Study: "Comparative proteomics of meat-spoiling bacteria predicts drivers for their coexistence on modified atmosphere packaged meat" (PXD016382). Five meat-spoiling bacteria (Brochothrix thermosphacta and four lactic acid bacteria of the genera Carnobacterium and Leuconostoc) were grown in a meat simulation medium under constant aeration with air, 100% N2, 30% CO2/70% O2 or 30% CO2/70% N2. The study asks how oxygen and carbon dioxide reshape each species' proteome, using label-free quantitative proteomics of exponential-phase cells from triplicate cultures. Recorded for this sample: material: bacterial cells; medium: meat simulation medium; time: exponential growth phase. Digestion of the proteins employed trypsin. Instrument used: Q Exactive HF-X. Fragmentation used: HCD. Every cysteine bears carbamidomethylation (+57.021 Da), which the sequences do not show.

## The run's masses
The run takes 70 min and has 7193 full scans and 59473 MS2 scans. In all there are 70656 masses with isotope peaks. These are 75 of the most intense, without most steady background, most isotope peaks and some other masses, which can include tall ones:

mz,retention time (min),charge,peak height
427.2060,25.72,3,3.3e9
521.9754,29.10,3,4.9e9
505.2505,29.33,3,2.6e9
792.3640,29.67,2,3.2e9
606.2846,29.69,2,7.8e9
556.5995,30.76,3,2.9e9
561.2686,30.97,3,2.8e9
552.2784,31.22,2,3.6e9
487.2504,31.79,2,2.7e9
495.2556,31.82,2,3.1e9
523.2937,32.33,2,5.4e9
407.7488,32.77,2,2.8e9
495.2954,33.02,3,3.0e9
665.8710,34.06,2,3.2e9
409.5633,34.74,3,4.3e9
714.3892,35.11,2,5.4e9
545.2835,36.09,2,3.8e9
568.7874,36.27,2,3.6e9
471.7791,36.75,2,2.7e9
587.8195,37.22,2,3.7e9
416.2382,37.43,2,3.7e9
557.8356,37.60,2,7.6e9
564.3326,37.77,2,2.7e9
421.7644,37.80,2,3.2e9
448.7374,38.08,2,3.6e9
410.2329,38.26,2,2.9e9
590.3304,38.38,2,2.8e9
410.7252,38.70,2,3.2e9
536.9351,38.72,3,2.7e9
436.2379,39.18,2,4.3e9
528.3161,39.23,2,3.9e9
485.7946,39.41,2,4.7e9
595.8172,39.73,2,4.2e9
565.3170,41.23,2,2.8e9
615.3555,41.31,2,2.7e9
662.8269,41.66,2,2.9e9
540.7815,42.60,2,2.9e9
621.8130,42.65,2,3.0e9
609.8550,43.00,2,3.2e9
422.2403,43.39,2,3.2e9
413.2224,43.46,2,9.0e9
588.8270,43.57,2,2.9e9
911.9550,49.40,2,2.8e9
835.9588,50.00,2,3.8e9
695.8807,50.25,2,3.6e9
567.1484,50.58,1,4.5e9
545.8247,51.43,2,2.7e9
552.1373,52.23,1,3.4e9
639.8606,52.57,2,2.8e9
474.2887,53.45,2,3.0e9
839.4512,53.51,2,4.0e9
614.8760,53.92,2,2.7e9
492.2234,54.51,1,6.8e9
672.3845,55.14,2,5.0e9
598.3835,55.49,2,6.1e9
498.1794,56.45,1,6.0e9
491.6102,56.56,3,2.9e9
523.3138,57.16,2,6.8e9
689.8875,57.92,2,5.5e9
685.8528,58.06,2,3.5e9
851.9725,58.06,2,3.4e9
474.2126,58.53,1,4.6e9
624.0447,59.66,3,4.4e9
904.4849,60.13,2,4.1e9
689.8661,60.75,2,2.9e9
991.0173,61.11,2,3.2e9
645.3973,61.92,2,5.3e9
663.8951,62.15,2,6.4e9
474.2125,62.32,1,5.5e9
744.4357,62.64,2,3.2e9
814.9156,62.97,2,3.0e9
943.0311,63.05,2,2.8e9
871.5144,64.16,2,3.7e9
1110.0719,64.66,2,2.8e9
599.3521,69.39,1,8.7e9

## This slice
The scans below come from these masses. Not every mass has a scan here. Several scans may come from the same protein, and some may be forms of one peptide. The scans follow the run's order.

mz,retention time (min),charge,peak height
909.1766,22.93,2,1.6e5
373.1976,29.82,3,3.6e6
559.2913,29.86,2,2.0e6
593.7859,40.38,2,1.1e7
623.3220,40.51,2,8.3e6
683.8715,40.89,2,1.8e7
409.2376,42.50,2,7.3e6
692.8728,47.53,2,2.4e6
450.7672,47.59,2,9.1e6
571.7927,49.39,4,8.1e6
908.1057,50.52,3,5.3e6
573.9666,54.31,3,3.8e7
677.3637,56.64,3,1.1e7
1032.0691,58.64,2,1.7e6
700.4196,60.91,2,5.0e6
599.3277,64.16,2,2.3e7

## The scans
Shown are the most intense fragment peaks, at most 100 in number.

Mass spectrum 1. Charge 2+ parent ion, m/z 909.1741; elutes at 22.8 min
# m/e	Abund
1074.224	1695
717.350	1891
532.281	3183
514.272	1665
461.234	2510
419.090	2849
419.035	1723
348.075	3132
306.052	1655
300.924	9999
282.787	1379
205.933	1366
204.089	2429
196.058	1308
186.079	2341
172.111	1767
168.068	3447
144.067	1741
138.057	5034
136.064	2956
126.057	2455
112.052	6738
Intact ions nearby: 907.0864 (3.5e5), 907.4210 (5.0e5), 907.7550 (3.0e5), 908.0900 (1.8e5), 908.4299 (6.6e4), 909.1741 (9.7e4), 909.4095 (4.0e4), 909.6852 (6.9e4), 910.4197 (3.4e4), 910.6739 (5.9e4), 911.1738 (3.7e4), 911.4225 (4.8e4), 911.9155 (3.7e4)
Matched peaks: no ion series assigned
Possible peptides: no confident match

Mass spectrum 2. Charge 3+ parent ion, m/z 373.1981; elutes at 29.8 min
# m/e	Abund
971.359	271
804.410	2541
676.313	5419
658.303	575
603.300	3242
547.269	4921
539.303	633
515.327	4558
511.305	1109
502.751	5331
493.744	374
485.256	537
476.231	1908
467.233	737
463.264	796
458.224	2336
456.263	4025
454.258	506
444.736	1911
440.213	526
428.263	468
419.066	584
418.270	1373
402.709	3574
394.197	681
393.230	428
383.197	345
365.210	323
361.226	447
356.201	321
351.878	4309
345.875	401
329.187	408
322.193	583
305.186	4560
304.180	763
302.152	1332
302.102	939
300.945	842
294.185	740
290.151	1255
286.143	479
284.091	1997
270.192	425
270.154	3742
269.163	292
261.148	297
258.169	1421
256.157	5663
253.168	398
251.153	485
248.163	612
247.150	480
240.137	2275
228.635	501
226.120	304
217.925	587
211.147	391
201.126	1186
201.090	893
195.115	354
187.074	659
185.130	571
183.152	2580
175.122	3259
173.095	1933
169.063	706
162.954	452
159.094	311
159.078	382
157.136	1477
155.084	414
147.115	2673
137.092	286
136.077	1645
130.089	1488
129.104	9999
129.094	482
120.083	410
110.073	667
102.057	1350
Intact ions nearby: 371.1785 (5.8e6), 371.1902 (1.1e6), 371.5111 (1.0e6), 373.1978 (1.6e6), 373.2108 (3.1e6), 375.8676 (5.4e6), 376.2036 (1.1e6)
Matched peaks:
  676.313 y5
  502.751 y8++
  547.269 y4
  402.709 y6++
  175.122 y1
  804.410 y6
  458.224 y7-H2O++
  476.231 y3
  157.136 a2
  102.057 imm E
  290.151 y2
  467.233 y7++
  394.197 y6-NH3++
  658.303 y5-H2O
  185.130 b2
  329.187 int(AEK)
  493.744 y8-H2O++
  159.094 imm W
Possible peptides: {"IAEKEAWDR": 0.99}

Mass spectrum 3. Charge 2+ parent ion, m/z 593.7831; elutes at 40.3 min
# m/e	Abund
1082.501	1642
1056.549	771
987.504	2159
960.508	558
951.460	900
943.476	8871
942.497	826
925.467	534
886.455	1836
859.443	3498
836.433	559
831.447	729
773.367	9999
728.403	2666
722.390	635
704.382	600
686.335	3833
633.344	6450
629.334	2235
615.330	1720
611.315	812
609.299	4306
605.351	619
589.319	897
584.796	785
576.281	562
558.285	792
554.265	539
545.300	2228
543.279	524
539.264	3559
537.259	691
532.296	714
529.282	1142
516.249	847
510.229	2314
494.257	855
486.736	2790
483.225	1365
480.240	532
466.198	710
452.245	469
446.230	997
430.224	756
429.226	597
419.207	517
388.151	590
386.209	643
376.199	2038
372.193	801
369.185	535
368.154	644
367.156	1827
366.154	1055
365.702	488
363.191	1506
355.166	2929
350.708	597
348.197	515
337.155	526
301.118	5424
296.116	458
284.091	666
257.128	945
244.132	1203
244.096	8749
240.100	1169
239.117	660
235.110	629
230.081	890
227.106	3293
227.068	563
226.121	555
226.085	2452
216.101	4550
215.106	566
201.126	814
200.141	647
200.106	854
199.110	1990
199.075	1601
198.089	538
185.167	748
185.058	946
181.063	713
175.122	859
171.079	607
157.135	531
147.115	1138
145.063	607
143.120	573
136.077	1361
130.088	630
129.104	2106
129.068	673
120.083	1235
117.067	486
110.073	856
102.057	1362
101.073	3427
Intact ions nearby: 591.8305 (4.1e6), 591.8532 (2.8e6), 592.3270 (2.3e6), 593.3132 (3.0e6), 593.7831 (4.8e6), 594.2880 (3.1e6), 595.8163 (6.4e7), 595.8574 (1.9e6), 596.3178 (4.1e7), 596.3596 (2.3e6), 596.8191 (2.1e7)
Matched peaks:
  773.367 y6
  943.476 y8
  244.096 b2
  301.118 b3
  216.101 a2
  686.335 y5
  539.264 y4
  226.085 b2-H2O
  376.199 y3
  886.455 y7
  483.225 b5-H2O
  102.057 imm E
  136.077 imm Y
  120.083 imm F
  175.122 y1
  284.091 b3-NH3
  227.068 b2-NH3
  925.467 y8-H2O
  348.197 int(LSF)
Possible peptides: {"NEGLSFYSNR": 0.90}
Likely interfering peptide: GSQDKIVVDNIVM[+15.9949]SEK/3 at m/z 593.31, with b2 145.063, y1 147.115, y3 363.191, b4 388.151, y4 510.229, b5 516.249, y5 609.299, b6 629.334, y6 722.390, b7 728.403, y7 836.433, b9 942.497, y8 951.460, b10 1056.549

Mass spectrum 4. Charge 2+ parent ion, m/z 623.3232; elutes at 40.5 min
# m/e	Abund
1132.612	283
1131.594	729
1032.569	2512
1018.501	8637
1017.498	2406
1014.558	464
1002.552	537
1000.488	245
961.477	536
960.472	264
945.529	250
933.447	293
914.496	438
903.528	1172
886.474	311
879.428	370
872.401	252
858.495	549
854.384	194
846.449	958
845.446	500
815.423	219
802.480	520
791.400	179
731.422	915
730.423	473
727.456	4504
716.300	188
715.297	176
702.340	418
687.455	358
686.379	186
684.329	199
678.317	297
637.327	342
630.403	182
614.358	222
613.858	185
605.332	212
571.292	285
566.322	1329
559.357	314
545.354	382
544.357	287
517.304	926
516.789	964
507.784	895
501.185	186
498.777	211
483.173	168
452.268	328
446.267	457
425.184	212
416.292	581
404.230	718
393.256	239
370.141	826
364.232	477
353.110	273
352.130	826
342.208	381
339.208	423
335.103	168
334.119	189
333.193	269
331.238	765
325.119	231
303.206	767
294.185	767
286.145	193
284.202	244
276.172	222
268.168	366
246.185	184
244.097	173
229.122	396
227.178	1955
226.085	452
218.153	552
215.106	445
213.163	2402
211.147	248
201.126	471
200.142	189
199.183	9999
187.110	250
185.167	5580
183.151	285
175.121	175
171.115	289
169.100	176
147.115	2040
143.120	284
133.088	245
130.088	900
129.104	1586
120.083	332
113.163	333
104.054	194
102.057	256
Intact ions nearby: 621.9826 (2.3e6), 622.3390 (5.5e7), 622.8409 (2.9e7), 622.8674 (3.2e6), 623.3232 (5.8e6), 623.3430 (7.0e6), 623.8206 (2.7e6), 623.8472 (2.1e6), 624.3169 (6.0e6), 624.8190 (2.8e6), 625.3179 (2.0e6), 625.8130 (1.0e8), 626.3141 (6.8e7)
Matched peaks:
  727.456 y7
  370.141 b4-H2O
  404.230 y4
  858.495 y8
  1002.552 y10
  364.232 y7++
  226.085 b2-H2O
  333.193 y3
  102.057 a1
  945.529 y9
  104.054 imm M
  501.185 b5-H2O
  630.403 y6
  175.121 y1
  244.097 b2
Possible peptides: {"ENGSMPIIATGR": 0.90}
Likely interfering peptide: LIGDDGEQLGVK/2 at m/z 622.34, with y1 147.115, b2 227.178, y2 246.185, b3 284.202, y3 303.206, y4 416.292, y7 730.423, y8 845.446, y9 960.472, y10 1017.498

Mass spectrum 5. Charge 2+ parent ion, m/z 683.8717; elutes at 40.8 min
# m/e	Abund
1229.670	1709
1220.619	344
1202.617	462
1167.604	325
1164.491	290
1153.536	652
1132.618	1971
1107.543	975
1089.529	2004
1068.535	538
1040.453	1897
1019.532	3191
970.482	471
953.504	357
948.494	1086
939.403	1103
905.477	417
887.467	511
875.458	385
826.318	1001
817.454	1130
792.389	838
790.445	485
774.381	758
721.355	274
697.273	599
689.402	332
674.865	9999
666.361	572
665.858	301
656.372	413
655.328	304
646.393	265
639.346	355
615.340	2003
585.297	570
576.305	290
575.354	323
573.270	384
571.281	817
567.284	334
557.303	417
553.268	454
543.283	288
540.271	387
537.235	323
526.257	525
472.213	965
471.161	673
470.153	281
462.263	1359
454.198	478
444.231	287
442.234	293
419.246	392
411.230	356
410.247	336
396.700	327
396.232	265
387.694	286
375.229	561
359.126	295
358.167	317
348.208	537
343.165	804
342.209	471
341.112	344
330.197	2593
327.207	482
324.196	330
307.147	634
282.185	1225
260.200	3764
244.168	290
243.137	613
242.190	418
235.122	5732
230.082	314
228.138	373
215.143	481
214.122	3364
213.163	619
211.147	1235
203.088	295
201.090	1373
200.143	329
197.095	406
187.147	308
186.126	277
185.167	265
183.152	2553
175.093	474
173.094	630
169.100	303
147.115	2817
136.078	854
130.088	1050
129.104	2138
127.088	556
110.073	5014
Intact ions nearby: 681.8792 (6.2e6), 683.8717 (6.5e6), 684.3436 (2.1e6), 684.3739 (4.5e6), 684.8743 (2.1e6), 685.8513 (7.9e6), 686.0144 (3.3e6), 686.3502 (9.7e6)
Matched peaks:
  674.865 precursor-H2O++
  235.122 b2
  110.073 imm H
  260.200 y2
  1019.532 y10
  147.115 y1
  330.197 b3-H2O
  183.152 int(PI-CO)
  129.104 y1-H2O
  1089.529 b11-H2O
  615.340 y12++
  1132.618 y11
  1229.670 y12
  462.263 y4
  211.147 int(PI)
  282.185 int(PIA)
  817.454 y8
  948.494 y9
  130.088 y1-NH3
  1107.543 b11
  792.389 b8
  774.381 b8-H2O
  375.229 y3
  348.208 b3
  887.467 b9-H2O
  175.093 int(AM-CO)
  1202.617 b12-H2O
  242.190 y2-H2O
  905.477 b9
  419.246 b4
  1220.619 b12
  396.700 b8++
  203.088 int(AM)
  387.694 b8-H2O++
  721.355 b7
Possible peptides: {"HPIAMGNAISDLK": 0.99}
Likely interfering peptide: VNITLECTECK/2 at m/z 683.83, with b2 214.122, y2 307.147, b3 327.207, y5 697.273, y6 826.318, y7 939.403, y8 1040.453, y9 1153.536

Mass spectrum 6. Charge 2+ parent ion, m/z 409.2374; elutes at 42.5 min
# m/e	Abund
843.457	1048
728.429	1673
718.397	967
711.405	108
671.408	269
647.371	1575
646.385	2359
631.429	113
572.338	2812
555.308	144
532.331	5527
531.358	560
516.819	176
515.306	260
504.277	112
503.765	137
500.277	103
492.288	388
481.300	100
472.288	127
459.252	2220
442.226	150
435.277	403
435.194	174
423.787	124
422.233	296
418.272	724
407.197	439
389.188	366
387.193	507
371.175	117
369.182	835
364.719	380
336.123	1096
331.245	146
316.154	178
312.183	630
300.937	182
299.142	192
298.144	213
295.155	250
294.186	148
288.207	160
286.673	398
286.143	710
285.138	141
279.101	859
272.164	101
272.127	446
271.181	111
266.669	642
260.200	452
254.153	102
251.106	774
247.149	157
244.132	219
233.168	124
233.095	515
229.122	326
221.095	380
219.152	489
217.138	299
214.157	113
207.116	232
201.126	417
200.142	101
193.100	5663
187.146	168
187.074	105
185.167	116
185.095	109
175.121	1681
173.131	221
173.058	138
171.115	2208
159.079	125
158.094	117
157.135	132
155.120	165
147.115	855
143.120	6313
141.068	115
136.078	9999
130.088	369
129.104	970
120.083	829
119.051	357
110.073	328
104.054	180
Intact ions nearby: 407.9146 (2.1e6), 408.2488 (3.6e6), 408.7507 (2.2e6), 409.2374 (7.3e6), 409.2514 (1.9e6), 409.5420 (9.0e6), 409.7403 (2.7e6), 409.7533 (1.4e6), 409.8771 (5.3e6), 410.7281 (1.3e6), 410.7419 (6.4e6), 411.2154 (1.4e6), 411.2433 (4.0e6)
Matched peaks:
  143.120 a2
  532.331 y4
  171.115 b2
  175.121 y1
  718.397 y6
  120.083 imm F
  286.143 b3
  266.669 y4++
  435.277 y3
  515.306 y4-NH3
  288.207 y2
  158.094 y1-NH3
  271.181 y2-NH3
Possible peptides: {"VADPFLR": 0.99}
Likely interfering peptide: GYYDGVIFHR/3 at m/z 409.54, with b2 221.095, y2 312.183, y3 459.252, y4 572.338, y5 671.408, y6 728.429, y7 843.457

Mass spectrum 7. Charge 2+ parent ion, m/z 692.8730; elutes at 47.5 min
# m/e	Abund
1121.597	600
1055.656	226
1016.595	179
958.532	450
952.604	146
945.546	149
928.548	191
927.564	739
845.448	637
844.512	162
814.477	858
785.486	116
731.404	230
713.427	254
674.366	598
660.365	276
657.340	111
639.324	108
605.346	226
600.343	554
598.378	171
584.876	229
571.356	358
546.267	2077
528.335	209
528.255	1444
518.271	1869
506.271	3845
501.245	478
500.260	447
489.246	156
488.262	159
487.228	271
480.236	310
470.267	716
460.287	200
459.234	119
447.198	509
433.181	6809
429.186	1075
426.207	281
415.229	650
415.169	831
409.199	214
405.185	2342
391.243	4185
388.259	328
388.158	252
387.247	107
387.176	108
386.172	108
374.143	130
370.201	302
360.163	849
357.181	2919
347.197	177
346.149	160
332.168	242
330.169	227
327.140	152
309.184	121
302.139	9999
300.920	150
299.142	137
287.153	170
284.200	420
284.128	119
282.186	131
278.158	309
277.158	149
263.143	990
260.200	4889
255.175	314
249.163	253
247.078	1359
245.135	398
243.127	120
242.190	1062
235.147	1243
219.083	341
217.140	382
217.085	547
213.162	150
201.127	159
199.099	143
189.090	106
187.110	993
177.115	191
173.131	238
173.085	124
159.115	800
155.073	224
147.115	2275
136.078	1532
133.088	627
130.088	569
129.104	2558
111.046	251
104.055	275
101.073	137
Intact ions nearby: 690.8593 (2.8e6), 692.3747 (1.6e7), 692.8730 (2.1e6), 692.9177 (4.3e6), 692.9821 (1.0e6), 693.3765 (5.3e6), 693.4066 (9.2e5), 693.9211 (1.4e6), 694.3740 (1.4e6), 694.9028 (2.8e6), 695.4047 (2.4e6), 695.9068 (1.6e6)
Matched peaks:
  129.104 y1-H2O
  147.115 y1
  136.078 imm Y
  235.147 a2
  263.143 b2
  845.448 y8
  1121.597 y10
  130.088 y1-NH3
  958.532 y9
  426.207 b3
  660.365 y6
  731.404 y7
  330.169 y3-NH3
  460.287 y4
  347.197 y3
Possible peptides: {"VYYLNAAEIAEK picked at isotope +1": 0.90}

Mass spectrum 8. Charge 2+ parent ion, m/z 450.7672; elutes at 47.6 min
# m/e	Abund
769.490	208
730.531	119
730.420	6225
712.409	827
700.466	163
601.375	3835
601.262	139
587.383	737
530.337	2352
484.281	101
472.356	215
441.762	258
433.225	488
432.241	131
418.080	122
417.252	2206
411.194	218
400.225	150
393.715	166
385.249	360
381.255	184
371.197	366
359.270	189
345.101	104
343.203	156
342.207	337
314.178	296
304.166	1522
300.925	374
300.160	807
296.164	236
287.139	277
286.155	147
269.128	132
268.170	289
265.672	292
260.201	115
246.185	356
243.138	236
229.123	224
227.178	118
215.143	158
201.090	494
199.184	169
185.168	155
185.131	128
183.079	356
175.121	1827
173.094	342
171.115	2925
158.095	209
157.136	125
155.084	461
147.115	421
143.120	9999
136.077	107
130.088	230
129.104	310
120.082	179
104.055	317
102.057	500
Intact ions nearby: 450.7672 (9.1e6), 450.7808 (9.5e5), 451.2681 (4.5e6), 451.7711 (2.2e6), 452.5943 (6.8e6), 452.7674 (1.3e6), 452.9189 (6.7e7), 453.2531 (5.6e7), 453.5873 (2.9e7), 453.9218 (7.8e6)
Matched peaks:
  143.120 a2
  730.420 y6
  601.375 y5
  171.115 b2
  530.337 y4
  417.252 y3
  175.121 y1
  304.166 y2
  712.409 y6-H2O
  300.160 b3
  102.057 imm E
  201.090 int(EA)
  371.197 b4
  183.079 int(EA-H2O)
  173.094 int(EA-CO)
  314.178 int(IEA)
  265.672 y4++
  287.139 y2-NH3
  441.762 precursor-H2O++
  296.164 int(IEA-H2O)
  243.138 int(IE)
  158.095 y1-NH3
  199.184 int(LI-CO)
  215.143 int(IE-CO)
  343.203 a4
  400.225 y3-NH3
  286.155 y2-H2O
  185.131 int(AL)
  157.136 int(AL-CO)
  227.178 int(LI)
  484.281 b5
Possible peptides: {"GIEALIER": 0.99}

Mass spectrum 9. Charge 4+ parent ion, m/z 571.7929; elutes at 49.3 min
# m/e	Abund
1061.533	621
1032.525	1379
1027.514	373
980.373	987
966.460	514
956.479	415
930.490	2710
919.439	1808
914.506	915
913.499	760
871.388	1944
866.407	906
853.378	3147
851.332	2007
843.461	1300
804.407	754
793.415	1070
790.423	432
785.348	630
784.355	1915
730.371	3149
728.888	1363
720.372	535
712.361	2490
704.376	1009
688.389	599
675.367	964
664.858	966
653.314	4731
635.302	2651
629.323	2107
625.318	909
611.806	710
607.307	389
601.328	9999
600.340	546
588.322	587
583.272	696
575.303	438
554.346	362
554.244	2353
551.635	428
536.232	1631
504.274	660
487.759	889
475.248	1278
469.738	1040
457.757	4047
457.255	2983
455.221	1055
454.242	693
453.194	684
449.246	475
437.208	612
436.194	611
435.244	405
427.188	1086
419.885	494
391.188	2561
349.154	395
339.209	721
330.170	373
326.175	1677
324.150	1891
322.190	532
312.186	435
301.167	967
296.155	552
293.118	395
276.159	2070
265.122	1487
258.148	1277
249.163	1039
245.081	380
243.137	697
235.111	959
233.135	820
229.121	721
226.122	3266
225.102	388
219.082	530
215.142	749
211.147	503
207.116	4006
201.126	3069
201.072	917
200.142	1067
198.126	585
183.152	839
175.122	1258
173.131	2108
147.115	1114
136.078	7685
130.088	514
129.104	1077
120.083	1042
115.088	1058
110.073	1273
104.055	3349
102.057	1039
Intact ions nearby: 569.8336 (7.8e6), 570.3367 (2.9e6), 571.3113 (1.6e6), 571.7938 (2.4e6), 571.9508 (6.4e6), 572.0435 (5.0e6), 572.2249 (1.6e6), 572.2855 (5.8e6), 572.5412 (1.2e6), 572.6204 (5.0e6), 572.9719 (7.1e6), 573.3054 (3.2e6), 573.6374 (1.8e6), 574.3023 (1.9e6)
Matched peaks:
  136.078 imm Y
  207.116 a2
  104.055 imm M
  629.323 y10++
  919.439 y7
  1032.525 y8
  475.248 y3
  110.073 imm H
  175.122 y1
  102.057 imm E
  675.367 y5
  235.111 b2
  804.407 y6
  339.209 int(IPQ)
  419.885 y10+++
  312.186 y2
  435.244 int(IHSP)
  349.154 b3
  1027.514 b9
  330.170 int(ESI)
Possible peptides: {"AYNMIHSPIPQIDESIYHR": 0.99}
Likely interfering peptide: HWETVMSIEPIDEK/3 at m/z 571.95, with y1 147.115, y2 276.159, b2 324.150, y3 391.188, b3 453.194, y4 504.274, b4 554.244, y5 601.328, b5 653.314, y6 730.371, b6 784.355, y7 843.461, b7 871.388, y8 930.490, y9 1061.533

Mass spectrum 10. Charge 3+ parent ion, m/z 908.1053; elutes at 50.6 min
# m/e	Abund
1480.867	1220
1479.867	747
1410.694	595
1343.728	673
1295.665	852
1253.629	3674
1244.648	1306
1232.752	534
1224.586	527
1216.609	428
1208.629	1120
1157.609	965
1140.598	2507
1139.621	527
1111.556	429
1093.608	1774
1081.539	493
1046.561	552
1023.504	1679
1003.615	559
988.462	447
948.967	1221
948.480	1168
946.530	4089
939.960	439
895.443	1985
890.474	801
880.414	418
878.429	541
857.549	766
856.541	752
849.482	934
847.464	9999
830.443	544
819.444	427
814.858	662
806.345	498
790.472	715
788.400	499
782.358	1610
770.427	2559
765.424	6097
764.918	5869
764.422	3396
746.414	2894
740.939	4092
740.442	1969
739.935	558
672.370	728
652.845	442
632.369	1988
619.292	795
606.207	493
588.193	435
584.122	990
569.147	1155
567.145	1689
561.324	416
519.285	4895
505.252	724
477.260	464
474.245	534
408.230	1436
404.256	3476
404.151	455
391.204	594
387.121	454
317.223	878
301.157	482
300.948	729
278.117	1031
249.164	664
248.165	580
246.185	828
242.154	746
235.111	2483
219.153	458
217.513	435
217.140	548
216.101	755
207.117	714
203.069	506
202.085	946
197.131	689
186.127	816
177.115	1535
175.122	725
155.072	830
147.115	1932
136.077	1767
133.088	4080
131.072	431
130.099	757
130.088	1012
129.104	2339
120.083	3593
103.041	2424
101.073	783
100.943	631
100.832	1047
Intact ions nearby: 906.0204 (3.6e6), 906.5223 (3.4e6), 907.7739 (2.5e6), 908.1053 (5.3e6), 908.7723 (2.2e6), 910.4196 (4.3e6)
Matched peaks: no ion series assigned
Possible peptides: unassigned

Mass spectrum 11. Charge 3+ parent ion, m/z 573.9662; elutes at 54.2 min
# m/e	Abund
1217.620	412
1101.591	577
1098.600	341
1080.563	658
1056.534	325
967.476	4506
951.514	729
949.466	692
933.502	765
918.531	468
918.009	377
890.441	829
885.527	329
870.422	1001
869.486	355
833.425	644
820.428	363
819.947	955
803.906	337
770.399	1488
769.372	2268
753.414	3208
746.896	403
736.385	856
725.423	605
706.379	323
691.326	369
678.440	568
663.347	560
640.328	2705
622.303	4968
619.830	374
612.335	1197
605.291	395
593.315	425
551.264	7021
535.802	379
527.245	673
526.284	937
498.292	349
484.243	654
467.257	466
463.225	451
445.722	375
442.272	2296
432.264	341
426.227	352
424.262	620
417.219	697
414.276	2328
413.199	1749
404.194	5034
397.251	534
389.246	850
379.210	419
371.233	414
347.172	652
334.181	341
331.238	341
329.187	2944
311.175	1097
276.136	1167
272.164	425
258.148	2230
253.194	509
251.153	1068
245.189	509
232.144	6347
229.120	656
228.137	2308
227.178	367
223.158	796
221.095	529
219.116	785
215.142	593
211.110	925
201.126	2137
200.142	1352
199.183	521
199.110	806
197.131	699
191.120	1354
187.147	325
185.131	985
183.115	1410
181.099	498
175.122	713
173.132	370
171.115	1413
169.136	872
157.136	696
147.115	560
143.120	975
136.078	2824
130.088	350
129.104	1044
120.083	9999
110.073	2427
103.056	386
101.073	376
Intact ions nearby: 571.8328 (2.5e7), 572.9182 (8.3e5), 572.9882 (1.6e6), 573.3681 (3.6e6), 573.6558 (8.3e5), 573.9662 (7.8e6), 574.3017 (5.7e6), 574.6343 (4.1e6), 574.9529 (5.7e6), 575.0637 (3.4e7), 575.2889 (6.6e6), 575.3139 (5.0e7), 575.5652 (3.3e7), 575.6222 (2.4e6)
Matched peaks:
  120.083 imm F
  551.264 y5
  232.144 y2
  404.194 y4
  622.303 y6
  967.476 y9
  753.414 b6
  640.328 b5
  110.073 imm H
  228.137 b2
  769.372 y7
  413.199 int(FQH)
  171.115 int(PT-CO)
  191.120 int(FA-CO)
  200.142 a2
  612.335 a5
  276.136 y5++
  251.153 int(HI)
  870.422 y8
  526.284 int(FQHI)
  211.110 b2-NH3
  736.385 b6-NH3
  199.110 int(PT)
  223.158 int(HI-CO)
  219.116 int(FA)
  933.502 b8-H2O
  951.514 b8
  175.122 y1
  417.219 int(PTFA)
  949.466 y9-H2O
  527.245 int(NFQH)
  1080.563 y10
  484.243 y9++
  347.172 y3
  725.423 a6
  181.099 int(PT-H2O)
  467.257 b8-H2O++
  1217.620 y11
  101.073 imm Q
  803.906 y14++
Possible peptides: {"LNFQHIPTFAFGDGR": 0.99}

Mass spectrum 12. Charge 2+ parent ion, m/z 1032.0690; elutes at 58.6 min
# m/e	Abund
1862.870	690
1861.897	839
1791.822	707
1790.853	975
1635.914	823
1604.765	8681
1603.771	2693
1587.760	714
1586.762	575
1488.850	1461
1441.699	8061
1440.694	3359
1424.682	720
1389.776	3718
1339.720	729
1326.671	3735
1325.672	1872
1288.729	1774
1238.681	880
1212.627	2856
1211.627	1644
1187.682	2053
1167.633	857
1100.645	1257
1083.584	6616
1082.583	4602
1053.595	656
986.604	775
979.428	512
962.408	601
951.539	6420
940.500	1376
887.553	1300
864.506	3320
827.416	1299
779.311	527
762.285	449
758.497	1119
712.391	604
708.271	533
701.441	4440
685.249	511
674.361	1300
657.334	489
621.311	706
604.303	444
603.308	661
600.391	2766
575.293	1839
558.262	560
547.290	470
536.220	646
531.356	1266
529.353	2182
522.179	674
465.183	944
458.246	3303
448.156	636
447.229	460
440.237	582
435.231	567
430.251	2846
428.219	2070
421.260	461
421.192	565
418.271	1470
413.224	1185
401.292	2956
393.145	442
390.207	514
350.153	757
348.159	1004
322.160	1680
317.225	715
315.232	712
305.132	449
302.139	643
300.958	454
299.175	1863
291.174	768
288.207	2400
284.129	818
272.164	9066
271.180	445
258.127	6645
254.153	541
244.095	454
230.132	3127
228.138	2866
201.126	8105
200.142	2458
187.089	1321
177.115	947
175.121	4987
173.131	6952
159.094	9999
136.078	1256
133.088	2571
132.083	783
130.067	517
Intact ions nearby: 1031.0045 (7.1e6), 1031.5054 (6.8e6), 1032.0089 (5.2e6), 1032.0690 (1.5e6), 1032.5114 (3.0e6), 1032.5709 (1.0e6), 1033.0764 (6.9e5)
Matched peaks:
  1389.776 y14
  228.138 b2
  200.142 a2
  428.219 b4
  1187.682 y12
  299.175 b3
  575.293 b5
  1288.729 y13
  418.271 y4
  1488.850 y15
  674.361 b6
  531.356 y5
  1100.645 y11
  758.497 y8
  1635.914 y16
  986.604 y10
  317.225 y3
  558.262 b5-NH3
  657.334 b6-NH3
  271.180 a3
Possible peptides: {"NIAEFVTTSNVEGGIITGLK": 0.99}
Likely interfering peptide: TVAWYDNEMSYTAQLIR/2 at m/z 1031.01, with y1 175.121, b2 201.126, b3 272.164, y2 288.207, y3 401.292, b4 458.246, y4 529.353, y5 600.391, b5 621.311, y6 701.441, y7 864.506, y8 951.539, b8 979.428, y9 1082.583, y10 1211.627, y11 1325.672, y12 1440.694, y13 1603.771

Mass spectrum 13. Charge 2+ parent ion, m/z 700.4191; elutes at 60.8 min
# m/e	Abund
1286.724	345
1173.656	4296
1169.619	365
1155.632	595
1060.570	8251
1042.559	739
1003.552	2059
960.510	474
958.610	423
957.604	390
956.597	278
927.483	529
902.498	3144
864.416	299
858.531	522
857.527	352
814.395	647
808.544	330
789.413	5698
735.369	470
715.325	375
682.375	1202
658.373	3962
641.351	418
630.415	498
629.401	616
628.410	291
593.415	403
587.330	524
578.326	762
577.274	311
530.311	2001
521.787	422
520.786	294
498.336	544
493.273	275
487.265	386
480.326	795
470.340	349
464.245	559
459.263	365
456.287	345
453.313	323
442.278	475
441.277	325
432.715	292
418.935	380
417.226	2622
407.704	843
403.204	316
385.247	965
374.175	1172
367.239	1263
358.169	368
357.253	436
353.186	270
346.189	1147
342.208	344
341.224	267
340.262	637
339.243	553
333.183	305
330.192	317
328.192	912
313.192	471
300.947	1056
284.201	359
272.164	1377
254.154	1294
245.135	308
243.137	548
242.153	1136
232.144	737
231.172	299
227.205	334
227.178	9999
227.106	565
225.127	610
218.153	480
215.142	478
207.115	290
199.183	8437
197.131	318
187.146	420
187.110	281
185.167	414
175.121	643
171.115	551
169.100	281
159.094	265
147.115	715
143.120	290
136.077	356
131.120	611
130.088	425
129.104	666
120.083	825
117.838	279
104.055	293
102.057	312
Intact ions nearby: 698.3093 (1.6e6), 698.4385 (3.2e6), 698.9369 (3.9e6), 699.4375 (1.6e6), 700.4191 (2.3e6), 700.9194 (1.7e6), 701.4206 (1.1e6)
Matched peaks:
  227.178 b2
  199.183 a2
  1060.570 y10
  789.413 y7
  1173.656 y11
  658.373 y6
  902.498 y8
  417.226 y4
  1003.552 y9
  530.311 y5
  272.164 int(IGT)
  254.154 int(IGT-H2O)
  346.189 y3
  242.153 int(QI)
  385.247 int(LIGT)
  480.326 b5-H2O
  578.326 y11-H2O++
  1042.559 y10-H2O
  232.144 y2
  175.121 y1
  340.262 b3
  171.115 int(IG)
  498.336 b5
  587.330 y11++
  215.142 int(TL)
  313.192 int(QIA)
  521.787 y10-H2O++
  187.146 int(TL-CO)
  641.351 y6-NH3
  593.415 b6-H2O
  284.201 int(LIG)
  470.340 a5
  197.131 int(TL-H2O)
  403.204 int(GTLM)
  245.135 int(LM)
  104.055 imm M
  143.120 int(IG-CO)
  493.273 y9-H2O++
Possible peptides: {"ILIGTLMQIANGR": 0.99}

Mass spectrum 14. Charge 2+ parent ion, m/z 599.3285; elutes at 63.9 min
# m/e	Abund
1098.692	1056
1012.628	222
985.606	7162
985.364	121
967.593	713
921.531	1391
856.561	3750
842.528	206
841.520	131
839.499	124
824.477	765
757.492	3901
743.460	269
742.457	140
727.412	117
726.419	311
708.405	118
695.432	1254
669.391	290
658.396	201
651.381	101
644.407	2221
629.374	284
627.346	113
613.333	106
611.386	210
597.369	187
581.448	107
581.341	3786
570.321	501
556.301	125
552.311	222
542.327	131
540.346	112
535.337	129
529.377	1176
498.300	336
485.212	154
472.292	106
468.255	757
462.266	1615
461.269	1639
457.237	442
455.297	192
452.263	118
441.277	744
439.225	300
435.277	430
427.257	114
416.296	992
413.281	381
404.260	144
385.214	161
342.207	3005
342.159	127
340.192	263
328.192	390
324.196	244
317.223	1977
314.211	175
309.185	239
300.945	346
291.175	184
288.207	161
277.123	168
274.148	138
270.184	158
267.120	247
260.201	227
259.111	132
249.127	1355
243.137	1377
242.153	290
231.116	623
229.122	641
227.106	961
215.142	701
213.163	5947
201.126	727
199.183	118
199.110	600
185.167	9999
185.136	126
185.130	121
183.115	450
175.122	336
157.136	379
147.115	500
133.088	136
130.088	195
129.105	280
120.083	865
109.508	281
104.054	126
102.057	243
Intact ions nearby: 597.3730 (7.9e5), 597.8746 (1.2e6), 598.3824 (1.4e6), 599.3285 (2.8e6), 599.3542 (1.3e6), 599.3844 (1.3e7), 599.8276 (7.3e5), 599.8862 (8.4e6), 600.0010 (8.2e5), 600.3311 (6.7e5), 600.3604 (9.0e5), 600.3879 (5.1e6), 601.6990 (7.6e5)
Matched peaks:
  461.269 y7++
  921.531 y7
  249.127 a2
  695.432 y5
  120.083 imm F
  824.477 y6
  435.277 y3
  175.122 y1
  102.057 a1
  277.123 b2
  288.207 y2
  485.212 b4-H2O
  259.111 b2-H2O
  452.263 y7-H2O++
Possible peptides: {"EFPELFFIR": 0.90}
Likely interfering peptide: VLEVLDLVGLK/2 at m/z 599.38, with y1 147.115, b2 213.163, y2 260.201, y3 317.223, b3 342.207, b4 441.277, y5 529.377, y6 644.407, b6 669.391, y7 757.492, y8 856.561, y9 985.606, y10 1098.692

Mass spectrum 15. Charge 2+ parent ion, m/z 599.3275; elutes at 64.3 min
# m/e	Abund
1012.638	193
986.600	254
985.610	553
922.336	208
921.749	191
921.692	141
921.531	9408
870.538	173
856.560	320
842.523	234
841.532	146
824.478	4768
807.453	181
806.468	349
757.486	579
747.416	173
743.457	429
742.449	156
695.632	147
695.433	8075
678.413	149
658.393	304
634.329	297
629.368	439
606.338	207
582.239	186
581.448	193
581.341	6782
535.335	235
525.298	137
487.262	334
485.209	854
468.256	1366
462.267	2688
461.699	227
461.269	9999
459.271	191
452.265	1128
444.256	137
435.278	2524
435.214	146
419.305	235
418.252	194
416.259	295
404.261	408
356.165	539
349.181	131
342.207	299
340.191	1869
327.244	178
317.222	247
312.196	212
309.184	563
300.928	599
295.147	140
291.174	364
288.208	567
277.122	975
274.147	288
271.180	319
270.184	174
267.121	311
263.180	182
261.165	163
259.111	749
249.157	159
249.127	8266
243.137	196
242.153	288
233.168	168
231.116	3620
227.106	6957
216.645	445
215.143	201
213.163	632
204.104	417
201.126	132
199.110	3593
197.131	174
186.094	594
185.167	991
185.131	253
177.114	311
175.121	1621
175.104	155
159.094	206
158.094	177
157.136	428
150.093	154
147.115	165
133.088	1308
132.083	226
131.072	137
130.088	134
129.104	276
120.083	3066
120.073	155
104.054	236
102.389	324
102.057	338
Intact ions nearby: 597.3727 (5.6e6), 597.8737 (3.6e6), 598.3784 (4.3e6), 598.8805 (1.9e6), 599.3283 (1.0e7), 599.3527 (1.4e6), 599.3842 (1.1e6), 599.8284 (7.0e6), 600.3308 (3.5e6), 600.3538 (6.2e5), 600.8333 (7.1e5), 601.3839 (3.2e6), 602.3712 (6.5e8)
Same precursor as scan 14 and at about the same time. The peaks in common include scan 14's b2, y1, y2, y3, y5, y6, y7 and y7++.
Matched peaks:
  461.269 y7++
  921.531 y7
  249.127 a2
  695.433 y5
  227.106 int(PE)
  824.478 y6
  199.110 int(PE-CO)
  120.083 imm F
  435.278 y3
  340.191 int(PEL)
  175.121 y1
  452.265 y7-H2O++
  277.122 b2
  485.209 b4-H2O
  259.111 b2-H2O
  288.208 y2
  356.165 b3-H2O
  806.468 y6-H2O
  102.057 a1
  487.262 int(FPEL)
  271.180 y2-NH3
  634.329 int(PELFF)
  215.143 int(EL-CO)
  243.137 int(EL)
  418.252 y3-NH3
  807.453 y6-NH3
  158.094 y1-NH3
  747.416 int(PELFFI)
  233.168 int(LF-CO)
  261.165 int(LF)
  678.413 y5-NH3
  295.147 int(FF)
Possible peptides: {"EFPELFFIR": 0.99}
Likely interfering peptide: VLEVLDLVGLK/2 at m/z 599.38, with y1 147.115, b2 213.163, y3 317.222, b3 342.207, y8 856.560, y9 985.610

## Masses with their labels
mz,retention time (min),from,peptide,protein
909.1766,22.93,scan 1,unlabelled,-
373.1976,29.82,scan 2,IAEKEAWDR,truA
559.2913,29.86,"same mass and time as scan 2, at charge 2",IAEKEAWDR,truA
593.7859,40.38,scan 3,NEGLSFYSNR,Haloacid dehalogenase (A0A7Z8D198)
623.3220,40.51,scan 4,ENGSMPIIATGR,Haloacid dehalogenase (A0A7Z8D198)
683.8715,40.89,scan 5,HPIAMGNAISDLK,Haloacid dehalogenase (A0A7Z8D198)
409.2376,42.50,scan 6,VADPFLR,truA
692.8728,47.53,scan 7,VYYLNAAEIAEK picked at isotope +1,a variant or close relative of truA
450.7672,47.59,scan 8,GIEALIER,Haloacid dehalogenase (A0A7Z8D198)
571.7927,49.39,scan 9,AYNMIHSPIPQIDESIYHR,Haloacid dehalogenase (A0A7Z8D198)
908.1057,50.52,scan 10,unlabelled,-
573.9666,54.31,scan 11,LNFQHIPTFAFGDGR,Haloacid dehalogenase (A0A7Z8D198)
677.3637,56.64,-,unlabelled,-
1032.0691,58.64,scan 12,NIAEFVTTSNVEGGIITGLK,Haloacid dehalogenase (A0A7Z8D198)
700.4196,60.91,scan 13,ILIGTLMQIANGR,truA
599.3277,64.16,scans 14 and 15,EFPELFFIR,Haloacid dehalogenase (A0A7Z8D198)

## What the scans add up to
- Scans 2, 6, 7 and 13: 4 peptides of tRNA pseudouridine synthase A (truA, A0A2R7ZU35) or of its close relatives.
- Scans 3, 4, 5, 8, 9, 11, 12, 14 and 15: 8 peptides of Haloacid dehalogenase (CKN69_00775, A0A7Z8D198). These scans cover residues 35-46, 99-108, 122-140, 160-168, 186-208 and 219-251 of its 256 residues.